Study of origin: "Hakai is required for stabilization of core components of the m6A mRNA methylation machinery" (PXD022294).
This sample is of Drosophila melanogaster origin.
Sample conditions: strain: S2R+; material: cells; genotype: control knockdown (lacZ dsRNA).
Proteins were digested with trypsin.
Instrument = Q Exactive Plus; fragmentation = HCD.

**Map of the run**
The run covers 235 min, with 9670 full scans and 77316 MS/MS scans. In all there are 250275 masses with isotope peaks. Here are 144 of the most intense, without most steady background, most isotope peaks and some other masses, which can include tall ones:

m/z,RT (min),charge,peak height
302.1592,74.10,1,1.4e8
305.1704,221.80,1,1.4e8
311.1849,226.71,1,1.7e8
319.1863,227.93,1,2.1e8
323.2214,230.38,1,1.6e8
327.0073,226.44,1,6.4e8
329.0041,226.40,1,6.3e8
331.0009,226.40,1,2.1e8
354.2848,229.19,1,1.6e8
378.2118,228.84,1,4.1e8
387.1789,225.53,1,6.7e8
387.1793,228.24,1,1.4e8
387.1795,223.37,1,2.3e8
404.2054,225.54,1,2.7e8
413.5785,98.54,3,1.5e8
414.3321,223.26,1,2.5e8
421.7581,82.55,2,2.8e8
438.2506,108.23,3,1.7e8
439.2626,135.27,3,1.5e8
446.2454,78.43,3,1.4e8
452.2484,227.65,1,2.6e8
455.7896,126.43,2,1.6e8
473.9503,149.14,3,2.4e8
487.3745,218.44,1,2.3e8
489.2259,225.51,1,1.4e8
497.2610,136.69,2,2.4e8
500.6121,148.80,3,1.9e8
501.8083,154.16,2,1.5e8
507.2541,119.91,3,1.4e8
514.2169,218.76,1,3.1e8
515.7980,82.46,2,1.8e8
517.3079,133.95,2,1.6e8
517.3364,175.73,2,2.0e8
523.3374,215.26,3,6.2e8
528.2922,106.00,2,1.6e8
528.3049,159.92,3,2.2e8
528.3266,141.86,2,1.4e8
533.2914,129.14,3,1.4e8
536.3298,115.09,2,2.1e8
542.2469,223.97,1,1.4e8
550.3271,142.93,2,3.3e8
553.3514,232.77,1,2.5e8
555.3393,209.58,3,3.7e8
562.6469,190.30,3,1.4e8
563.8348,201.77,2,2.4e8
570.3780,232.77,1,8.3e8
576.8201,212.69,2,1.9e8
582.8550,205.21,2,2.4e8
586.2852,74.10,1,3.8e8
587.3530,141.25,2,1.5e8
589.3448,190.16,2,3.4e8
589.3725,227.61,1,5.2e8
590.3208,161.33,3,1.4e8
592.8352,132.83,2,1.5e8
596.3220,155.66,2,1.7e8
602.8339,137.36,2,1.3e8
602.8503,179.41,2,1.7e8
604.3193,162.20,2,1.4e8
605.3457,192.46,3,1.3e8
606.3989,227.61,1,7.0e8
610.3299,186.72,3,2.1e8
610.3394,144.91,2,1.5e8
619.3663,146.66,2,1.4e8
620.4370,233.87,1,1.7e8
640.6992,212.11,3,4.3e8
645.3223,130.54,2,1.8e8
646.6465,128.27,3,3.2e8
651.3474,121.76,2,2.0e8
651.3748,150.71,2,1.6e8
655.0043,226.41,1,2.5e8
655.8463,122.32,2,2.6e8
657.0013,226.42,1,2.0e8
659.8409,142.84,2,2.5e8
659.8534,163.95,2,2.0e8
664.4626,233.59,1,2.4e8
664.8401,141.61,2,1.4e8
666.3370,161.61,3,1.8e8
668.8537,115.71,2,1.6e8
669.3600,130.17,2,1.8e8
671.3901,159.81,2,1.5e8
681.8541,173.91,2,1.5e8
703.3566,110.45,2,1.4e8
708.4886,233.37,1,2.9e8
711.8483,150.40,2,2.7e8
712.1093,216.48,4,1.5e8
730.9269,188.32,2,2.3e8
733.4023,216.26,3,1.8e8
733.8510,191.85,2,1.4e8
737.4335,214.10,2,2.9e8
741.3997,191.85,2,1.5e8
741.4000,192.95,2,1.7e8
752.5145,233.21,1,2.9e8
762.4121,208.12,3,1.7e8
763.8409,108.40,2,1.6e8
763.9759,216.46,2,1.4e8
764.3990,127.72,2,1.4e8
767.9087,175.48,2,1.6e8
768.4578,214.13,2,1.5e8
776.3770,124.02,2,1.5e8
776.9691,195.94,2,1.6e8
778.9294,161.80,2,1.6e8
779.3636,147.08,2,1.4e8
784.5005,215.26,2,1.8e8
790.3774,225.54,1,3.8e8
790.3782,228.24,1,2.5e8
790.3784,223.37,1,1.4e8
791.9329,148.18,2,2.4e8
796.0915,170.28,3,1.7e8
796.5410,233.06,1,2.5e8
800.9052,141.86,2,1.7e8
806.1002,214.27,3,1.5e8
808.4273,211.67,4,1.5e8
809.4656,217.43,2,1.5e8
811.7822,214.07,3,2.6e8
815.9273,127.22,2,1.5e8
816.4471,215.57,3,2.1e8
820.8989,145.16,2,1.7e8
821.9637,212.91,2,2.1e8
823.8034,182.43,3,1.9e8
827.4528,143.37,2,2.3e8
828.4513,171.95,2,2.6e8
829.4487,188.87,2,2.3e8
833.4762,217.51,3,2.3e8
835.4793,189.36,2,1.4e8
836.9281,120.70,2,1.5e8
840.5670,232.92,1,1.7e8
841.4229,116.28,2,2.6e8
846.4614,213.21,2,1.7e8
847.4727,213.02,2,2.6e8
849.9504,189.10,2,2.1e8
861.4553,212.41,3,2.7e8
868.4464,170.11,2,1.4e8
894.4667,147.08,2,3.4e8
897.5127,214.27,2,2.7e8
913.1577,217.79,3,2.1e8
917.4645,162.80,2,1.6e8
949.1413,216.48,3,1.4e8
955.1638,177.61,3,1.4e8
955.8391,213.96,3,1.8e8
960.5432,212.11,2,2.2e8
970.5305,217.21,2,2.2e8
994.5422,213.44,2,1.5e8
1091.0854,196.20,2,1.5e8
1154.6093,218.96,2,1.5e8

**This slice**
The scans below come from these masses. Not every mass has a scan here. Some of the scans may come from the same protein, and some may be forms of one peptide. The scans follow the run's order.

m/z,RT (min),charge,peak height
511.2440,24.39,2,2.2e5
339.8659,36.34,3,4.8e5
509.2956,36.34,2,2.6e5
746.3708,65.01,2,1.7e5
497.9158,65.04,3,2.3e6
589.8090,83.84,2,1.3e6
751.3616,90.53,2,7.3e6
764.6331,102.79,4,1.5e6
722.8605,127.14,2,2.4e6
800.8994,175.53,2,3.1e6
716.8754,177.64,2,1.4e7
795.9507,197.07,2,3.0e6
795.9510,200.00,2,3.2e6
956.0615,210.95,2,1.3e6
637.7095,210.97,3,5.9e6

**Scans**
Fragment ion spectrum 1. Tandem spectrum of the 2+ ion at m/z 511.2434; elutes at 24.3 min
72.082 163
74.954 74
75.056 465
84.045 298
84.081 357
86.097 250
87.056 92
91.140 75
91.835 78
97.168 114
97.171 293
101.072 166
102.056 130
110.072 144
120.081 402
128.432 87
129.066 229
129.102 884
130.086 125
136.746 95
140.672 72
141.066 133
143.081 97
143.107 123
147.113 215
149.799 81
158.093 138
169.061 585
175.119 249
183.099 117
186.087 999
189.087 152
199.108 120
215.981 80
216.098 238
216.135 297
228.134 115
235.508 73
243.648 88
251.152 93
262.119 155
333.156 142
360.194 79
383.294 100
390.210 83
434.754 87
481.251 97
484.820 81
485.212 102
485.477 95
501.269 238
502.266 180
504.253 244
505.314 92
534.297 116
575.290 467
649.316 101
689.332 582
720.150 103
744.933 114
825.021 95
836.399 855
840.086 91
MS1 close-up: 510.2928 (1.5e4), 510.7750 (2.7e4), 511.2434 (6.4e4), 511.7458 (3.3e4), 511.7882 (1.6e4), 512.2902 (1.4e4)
Identified fragments: immonium Q-NH3 at 84.045, immonium N at 87.056, immonium Q at 101.072, immonium F at 120.081, a2 at 158.093, b2-NH3 at 169.061, y1 at 175.119, b2 at 186.087, b3 at 333.156, y3 at 390.210, y4 at 504.253, y5 at 575.290, y6 at 689.332, y7 at 836.399
Proposed peptide: GQFNANNTR
Confidence: 0.99

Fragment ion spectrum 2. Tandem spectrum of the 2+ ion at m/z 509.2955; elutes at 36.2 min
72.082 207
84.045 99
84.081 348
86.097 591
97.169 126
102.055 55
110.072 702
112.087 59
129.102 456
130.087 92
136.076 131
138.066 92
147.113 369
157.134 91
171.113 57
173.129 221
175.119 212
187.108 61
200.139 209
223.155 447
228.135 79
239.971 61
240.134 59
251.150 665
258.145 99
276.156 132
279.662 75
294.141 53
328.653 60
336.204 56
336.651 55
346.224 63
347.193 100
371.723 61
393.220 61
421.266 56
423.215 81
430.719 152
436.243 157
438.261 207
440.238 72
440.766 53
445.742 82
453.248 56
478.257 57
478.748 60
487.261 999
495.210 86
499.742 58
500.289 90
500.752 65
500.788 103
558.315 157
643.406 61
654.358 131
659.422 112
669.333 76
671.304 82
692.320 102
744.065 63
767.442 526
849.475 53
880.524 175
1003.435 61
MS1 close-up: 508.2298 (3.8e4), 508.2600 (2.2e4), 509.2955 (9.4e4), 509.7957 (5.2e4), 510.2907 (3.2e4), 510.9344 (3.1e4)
Identified fragments: immonium E-H2O at 84.045, immonium K-NH3 at 84.081, immonium L/I at 86.097, immonium E at 102.055, immonium H at 110.072, y1-H2O at 129.102, y1-NH3 at 130.087, y1 at 147.113, int(IG) at 171.113, a2 at 223.155, b2 at 251.150, y2-H2O at 258.145, y2 at 276.156, b5^2 at 279.662, b6^2 at 336.204, b3-H2O at 346.224, y3 at 347.193, b7^2 at 371.723, b8^2 at 436.243, y8^2 at 440.766, p-H2O^2 at 500.289, p-NH3^2 at 500.788, b5 at 558.315, y6 at 654.358, y7 at 767.442, y8 at 880.524
Proposed peptide: HLIGHIAEK
Confidence: 0.99

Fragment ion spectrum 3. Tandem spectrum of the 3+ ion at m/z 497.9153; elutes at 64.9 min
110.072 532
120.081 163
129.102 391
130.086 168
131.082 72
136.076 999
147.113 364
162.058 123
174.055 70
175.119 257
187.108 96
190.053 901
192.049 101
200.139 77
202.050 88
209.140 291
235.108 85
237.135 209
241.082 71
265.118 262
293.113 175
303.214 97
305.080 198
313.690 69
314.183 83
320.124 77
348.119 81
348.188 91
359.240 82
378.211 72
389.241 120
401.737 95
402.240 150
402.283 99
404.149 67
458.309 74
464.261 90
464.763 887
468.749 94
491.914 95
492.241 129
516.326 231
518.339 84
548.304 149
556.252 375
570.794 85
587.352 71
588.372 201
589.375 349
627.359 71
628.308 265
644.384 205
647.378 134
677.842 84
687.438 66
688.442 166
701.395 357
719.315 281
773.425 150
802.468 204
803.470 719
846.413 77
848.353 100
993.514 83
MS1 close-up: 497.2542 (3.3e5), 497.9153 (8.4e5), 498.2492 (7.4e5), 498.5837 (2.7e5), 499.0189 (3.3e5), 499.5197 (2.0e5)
Identified fragments: immonium H at 110.072, immonium F at 120.081, immonium Y at 136.076, y1 at 175.119, a2 at 209.140, b2 at 237.135, y2 at 303.214, y5-NH3^2 at 314.183, int(DFG) at 320.124, y6-H2O^2 at 378.211, y3 at 402.283, y7^2 at 468.749, p-H2O^3 at 491.914, p-NH3^3 at 492.241, y4 at 516.326, b5 at 556.252, y9^2 at 570.794, y5-NH3 at 627.359, y10^2 at 628.308, y5 at 644.384, y11^2 at 677.842, b6 at 719.315, y6 at 773.425, b7 at 848.353, y8 at 993.514
Proposed peptide: HVDFGYEQNVKR
Confidence: 0.99

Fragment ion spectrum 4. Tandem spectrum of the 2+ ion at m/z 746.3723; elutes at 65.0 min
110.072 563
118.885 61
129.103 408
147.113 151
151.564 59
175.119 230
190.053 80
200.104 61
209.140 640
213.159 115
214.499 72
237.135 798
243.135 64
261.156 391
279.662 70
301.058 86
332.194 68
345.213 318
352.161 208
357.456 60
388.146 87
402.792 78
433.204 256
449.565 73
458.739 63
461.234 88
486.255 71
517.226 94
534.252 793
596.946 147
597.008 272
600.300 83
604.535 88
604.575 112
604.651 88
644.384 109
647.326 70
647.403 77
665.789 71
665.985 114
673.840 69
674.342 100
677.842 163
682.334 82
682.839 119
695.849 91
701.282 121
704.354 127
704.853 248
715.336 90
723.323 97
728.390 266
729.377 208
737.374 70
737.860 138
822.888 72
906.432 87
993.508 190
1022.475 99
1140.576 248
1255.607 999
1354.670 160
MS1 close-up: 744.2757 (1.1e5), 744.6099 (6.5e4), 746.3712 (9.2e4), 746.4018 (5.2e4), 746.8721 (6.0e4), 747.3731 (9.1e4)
The same neutral mass as scan 3, at another charge and at about the same time. Recurring here: that scan's b2, y1, y5, y8 and y11^2.
Identified fragments: immonium H at 110.072, y1 at 175.119, a2 at 209.140, b2 at 237.135, b3 at 352.161, y5 at 644.384, y11^2 at 677.842, p-NH3^2 at 737.860, y8 at 993.508, y9 at 1140.576, y10 at 1255.607, y11 at 1354.670
Proposed peptide: HVDFGYEQNVKR
Confidence: 0.99

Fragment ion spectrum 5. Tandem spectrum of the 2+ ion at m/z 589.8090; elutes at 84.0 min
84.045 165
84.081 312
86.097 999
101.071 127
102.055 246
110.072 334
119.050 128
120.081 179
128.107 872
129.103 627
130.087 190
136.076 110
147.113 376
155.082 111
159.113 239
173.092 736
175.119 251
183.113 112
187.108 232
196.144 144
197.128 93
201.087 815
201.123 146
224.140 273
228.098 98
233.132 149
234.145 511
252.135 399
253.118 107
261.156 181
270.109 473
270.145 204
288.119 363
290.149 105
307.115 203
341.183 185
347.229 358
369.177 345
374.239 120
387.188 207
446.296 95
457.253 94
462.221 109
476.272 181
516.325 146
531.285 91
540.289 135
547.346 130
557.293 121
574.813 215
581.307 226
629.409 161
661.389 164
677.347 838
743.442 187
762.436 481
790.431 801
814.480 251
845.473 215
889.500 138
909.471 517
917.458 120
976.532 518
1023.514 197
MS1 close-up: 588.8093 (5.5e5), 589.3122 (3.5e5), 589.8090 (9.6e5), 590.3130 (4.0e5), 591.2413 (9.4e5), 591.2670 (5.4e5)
Identified fragments: immonium E-H2O at 84.045, immonium K-NH3 at 84.081, immonium L/I at 86.097, immonium E at 102.055, y1-H2O at 129.103, y1-NH3 at 130.087, y1 at 147.113, a2 at 173.092, b2 at 201.087, y2 at 261.156, b3-H2O at 270.109, b3 at 288.119, b4-H2O at 369.177, y3 at 374.239, b4 at 387.188, y6 at 677.347, y7 at 790.431, y8 at 889.500, y9 at 976.532
Proposed peptide: AESVISSELNK via the M+2 peak
Confidence: 0.90

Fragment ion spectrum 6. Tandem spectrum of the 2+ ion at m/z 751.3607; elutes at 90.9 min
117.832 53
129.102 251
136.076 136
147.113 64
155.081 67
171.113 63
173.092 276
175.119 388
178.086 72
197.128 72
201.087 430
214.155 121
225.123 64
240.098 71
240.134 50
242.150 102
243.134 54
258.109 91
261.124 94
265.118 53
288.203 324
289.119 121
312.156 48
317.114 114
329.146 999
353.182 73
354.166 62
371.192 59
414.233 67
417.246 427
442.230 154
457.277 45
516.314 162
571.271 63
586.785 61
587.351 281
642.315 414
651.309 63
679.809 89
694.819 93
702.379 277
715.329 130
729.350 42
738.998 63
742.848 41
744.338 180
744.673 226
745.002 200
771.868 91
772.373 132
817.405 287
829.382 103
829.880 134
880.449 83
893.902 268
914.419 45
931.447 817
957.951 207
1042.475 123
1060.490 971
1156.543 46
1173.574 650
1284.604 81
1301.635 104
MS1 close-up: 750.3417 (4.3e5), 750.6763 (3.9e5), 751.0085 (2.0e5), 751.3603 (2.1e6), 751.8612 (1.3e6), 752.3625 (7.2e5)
Identified fragments: int(AV) at 171.113, a2 at 173.092, y1 at 175.119, b2 at 201.087, int(QL-CO) at 214.155, int(LE-H2O) at 225.123, int(EQ-H2O) at 240.098, int(QL) at 242.150, int(LE) at 243.134, int(EQ) at 258.109, y2 at 288.203, b3 at 329.146, int(EQL-H2O) at 353.182, int(EQL) at 371.192, a4 at 414.233, y3 at 417.246, b4 at 442.230, y4 at 516.314, b5 at 571.271, y5 at 587.351, y11-H2O^2 at 642.315, y6 at 702.379, p-NH3^2 at 742.848, y7 at 817.405, y8-NH3 at 914.419, y8 at 931.447, y9-H2O at 1042.475, y9 at 1060.490, y10-NH3 at 1156.543, y10 at 1173.574, y11-NH3 at 1284.604, y11 at 1301.635
Proposed peptide: AEQLENDDAVEIR
Confidence: 0.99

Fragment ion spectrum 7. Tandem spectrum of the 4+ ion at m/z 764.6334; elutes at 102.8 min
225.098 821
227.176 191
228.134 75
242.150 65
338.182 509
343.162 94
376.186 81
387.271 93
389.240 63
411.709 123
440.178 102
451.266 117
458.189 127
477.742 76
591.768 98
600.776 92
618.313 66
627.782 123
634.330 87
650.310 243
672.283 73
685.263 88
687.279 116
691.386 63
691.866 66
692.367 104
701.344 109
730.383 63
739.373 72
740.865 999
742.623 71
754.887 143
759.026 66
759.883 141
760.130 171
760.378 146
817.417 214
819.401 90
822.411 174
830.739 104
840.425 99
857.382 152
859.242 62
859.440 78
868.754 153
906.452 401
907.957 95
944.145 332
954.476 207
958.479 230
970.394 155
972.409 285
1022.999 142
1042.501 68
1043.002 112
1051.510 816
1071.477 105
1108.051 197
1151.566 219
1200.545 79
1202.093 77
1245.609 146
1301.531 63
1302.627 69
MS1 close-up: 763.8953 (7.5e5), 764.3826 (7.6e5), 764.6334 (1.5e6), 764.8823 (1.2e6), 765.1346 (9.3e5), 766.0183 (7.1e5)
Identified fragments: b2 at 225.098, int(IL) at 227.176, int(LN) at 228.134, int(LQ) at 242.150, b3 at 338.182, b8-H2O^2 at 411.709, b4 at 451.266, b6-H2O at 634.330, y17^3 at 701.344, y25^4 at 742.623, p-H2O^4 at 759.883, p-NH3^4 at 760.130, p-NH3^4 M+1 at 760.378, b8-H2O at 822.411, y21^3 at 830.739, b8 at 840.425, y22^3 at 868.754, y23^3 at 906.452, y14^2 at 907.957, y24^3 at 944.145, y15^2 at 958.479, y16^2 at 1022.999, y17-H2O^2 at 1042.501, y17-NH3^2 at 1043.002, y17^2 at 1051.510, y18^2 at 1108.051, y19^2 at 1151.566, y20^2 at 1202.093, y21^2 at 1245.609, y10 at 1302.627
Proposed peptide: SHILNSTSIGETENRLQEQEKEQQQK via the M+1 peak
Confidence: 0.90

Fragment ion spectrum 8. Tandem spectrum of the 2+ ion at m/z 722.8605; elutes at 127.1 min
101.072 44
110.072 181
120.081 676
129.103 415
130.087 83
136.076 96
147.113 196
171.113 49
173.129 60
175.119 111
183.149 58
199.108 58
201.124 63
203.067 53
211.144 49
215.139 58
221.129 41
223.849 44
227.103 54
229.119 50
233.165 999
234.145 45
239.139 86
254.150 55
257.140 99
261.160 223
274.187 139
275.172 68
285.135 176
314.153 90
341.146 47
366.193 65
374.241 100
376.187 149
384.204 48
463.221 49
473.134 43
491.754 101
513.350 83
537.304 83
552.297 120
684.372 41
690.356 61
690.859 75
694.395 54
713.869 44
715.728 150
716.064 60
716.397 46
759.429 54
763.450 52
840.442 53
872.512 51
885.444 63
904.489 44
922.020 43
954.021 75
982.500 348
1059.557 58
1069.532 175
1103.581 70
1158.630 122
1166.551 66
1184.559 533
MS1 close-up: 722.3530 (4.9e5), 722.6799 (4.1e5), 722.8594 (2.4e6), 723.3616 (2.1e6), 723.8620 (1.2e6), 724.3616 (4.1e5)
Identified fragments: immonium Q at 101.072, immonium F at 120.081, y1-H2O at 129.103, y1-NH3 at 130.087, immonium Y at 136.076, y1 at 147.113, int(ID-CO) at 201.124, int(DS) at 203.067, int(ID) at 229.119, a2 at 233.165, b2 at 261.160, y2 at 275.172, y3 at 374.241, b3 at 376.187, b4 at 463.221, y8^2 at 491.754, y4 at 537.304, y5 at 684.372, y7 at 885.444, y8 at 982.500, y9 at 1069.532, y10-H2O at 1166.551, y10 at 1184.559
Proposed peptide: FIDSPSNFYVQK
Confidence: 0.99

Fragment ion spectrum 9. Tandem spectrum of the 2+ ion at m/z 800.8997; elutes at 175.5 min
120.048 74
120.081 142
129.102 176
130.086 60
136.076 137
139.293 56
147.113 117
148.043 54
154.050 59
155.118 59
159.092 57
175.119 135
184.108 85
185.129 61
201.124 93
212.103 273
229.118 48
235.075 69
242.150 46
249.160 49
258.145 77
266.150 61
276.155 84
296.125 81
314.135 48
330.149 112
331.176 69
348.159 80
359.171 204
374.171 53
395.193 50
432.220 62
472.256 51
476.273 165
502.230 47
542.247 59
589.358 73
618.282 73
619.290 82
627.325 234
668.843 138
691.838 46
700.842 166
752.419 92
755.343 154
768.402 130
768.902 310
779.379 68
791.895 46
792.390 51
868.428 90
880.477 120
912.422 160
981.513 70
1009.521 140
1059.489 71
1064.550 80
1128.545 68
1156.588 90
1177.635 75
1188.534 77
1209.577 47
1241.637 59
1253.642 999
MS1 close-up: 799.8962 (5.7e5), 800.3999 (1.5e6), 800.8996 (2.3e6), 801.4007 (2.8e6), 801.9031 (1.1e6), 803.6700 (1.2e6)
Identified fragments: immonium F at 120.081, y1-H2O at 129.102, y1-NH3 at 130.086, immonium Y at 136.076, y1 at 147.113, b2 at 201.124, int(SM[+15.9949]) at 235.075, y2-H2O at 258.145, y2 at 276.155, b3-H2O at 330.149, b3 at 348.159, int(PFE) at 374.171, y4 at 476.273, int(PFEQ) at 502.230, y5 at 589.358, y10^2 at 627.325, y11-CH4SO^2 at 668.843, y11-H2O^2 at 691.838, y11^2 at 700.842, y6 at 752.419, p-CH4SO^2 at 768.902, p-H2O^2 at 791.895, p-NH3^2 at 792.390, y7 at 880.477, y8 at 1009.521, y9 at 1156.588, y10 at 1253.642
Proposed peptide: LSM[+15.9949]PFEQYLSLEK
Confidence: 0.99

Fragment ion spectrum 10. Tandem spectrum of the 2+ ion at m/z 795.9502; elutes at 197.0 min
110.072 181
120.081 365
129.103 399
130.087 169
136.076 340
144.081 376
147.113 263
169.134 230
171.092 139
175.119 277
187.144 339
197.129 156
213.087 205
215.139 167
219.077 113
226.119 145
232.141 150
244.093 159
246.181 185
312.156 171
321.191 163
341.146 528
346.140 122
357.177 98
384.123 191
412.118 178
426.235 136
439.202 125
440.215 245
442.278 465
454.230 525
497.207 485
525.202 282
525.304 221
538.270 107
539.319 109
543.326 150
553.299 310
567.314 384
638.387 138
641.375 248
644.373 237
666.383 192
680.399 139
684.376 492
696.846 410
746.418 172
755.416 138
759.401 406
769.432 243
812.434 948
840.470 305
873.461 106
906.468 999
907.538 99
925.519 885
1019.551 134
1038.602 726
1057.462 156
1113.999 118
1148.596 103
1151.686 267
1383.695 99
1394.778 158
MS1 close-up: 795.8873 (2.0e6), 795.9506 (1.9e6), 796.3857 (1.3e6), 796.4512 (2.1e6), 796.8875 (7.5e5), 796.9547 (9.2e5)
Identified fragments: y1-H2O at 129.103, y1-NH3 at 130.087, y1 at 147.113, a2 at 169.134, b2 at 197.129, int(GAP) at 226.119, y2 at 246.181, b3 at 312.156, int(PDQ) at 341.146, int(DQL) at 357.177, int(PC[+125.0477]I) at 439.202, b4 at 440.215, int(PDQL) at 454.230, a5 at 525.304, int(PC[+125.0477]IV) at 538.270, b5 at 553.299, int(PDQLI) at 567.314, a6 at 638.387, b6 at 666.383, int(PDQLIL) at 680.399, y5 at 684.376, y13^2 at 746.418, y6 at 755.416, y7 at 812.434, y8 at 925.519, y9 at 1038.602, y10 at 1151.686, y12 at 1394.778
Proposed peptide: VPDQLILGAPC[+125.0477]IVK
Confidence: 0.99

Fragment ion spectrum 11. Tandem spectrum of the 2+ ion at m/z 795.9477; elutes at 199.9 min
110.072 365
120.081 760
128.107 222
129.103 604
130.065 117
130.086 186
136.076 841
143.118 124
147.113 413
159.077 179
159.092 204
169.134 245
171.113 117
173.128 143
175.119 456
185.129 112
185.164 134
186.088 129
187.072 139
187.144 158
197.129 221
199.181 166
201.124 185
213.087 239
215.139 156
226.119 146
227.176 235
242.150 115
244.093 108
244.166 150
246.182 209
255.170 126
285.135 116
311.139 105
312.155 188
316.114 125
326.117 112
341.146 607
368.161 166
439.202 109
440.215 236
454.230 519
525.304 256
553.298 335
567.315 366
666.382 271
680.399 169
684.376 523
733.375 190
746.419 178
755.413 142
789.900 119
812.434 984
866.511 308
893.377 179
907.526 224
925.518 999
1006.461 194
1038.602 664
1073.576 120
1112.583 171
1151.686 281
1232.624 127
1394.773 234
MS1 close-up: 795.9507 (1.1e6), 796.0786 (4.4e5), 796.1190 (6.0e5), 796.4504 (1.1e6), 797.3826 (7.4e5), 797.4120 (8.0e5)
Same precursor as scan 10, but 3 min later. The peaks in common include that scan's y5, y6, y7, y8, y9, y10, y12 and y13^2.
Identified fragments: y1-H2O at 129.103, y1-NH3 at 130.086, y1 at 147.113, a2 at 169.134, b2 at 197.129, int(GAP) at 226.119, int(LGA) at 242.150, y2 at 246.182, b3 at 312.155, int(PDQ) at 341.146, int(PC[+125.0477]I) at 439.202, b4 at 440.215, int(PDQL) at 454.230, a5 at 525.304, b5 at 553.298, int(PDQLI) at 567.315, b6 at 666.382, int(PDQLIL) at 680.399, y5 at 684.376, y13^2 at 746.419, y6 at 755.413, y7 at 812.434, b9 at 907.526, y8 at 925.518, y9 at 1038.602, y10 at 1151.686, y12 at 1394.773
Proposed peptide: VPDQLILGAPC[+125.0477]IVK
Confidence: 0.99

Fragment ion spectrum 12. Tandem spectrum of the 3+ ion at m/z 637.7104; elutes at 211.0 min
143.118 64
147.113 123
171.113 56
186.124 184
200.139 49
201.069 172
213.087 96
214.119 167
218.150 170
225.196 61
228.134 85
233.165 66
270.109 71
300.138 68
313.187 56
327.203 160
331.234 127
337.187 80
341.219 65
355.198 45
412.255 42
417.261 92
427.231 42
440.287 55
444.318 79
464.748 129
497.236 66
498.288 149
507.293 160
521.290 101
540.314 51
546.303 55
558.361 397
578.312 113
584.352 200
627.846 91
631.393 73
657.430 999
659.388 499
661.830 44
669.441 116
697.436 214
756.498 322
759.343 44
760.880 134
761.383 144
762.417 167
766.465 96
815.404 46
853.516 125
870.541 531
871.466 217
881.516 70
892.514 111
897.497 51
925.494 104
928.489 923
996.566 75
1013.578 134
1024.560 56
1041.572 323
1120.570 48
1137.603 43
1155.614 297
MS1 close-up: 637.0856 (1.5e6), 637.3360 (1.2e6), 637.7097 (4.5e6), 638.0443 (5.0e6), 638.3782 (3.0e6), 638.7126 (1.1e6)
Identified fragments: int(GL-CO) at 143.118, y1 at 147.113, int(GL) at 171.113, int(NV-CO) at 186.124, y2-H2O at 200.139, int(PD) at 213.087, int(NV) at 214.119, y2 at 218.150, int(LN) at 228.134, a2 at 233.165, int(PDG) at 270.109, int(NVV) at 313.187, int(LNV) at 327.203, y3 at 331.234, int(NLL) at 341.219, int(NLLA) at 412.255, b3 at 417.261, b7-H2O^2 at 427.231, int(VNLL) at 440.287, y4 at 444.318, b8^2 at 464.748, int(PDGLN) at 497.236, b9^2 at 521.290, int(FRIE) at 546.303, y5 at 558.361, b10^2 at 578.312, b11^2 at 627.846, a5 at 631.393, y6 at 657.430, b5 at 659.388, y7 at 756.498, y8-NH3 at 853.516, y8 at 870.541, b7 at 871.466, b8 at 928.489, a9 at 1013.578, b9 at 1041.572, b10-H2O at 1137.603, b10 at 1155.614
Proposed peptide: IFRIEPDGLNVVNLLAK
Confidence: 0.90

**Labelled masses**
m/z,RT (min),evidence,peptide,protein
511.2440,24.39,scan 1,GQFNANNTR,tud
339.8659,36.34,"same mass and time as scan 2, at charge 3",HLIGHIAEK,tud
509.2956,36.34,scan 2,HLIGHIAEK,tud
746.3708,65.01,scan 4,HVDFGYEQNVKR,tud
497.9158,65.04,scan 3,HVDFGYEQNVKR,tud
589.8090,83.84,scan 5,AESVISSELNK via the M+2 peak,tud
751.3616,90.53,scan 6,AEQLENDDAVEIR,tud
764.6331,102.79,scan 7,SHILNSTSIGETENRLQEQEKEQQQK via the M+1 peak,tud
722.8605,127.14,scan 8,FIDSPSNFYVQK,tud
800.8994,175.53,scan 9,LSM[+15.9949]PFEQYLSLEK,tud
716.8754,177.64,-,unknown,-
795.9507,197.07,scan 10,VPDQLILGAPC[+125.0477]IVK,tud
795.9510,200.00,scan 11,VPDQLILGAPC[+125.0477]IVK,tud
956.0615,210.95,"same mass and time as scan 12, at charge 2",IFRIEPDGLNVVNLLAK,tud
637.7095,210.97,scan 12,IFRIEPDGLNVVNLLAK,tud

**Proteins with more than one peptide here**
- Scans 1, 2, 3, 4, 5, 6, 7, 8, 9, 10, 11 and 12: 10 peptides of Protein tudor (tud, P25823). These scans cover residues 590-614, 638-651, 672-692, 740-756 and 767-825 of its 2515 residues.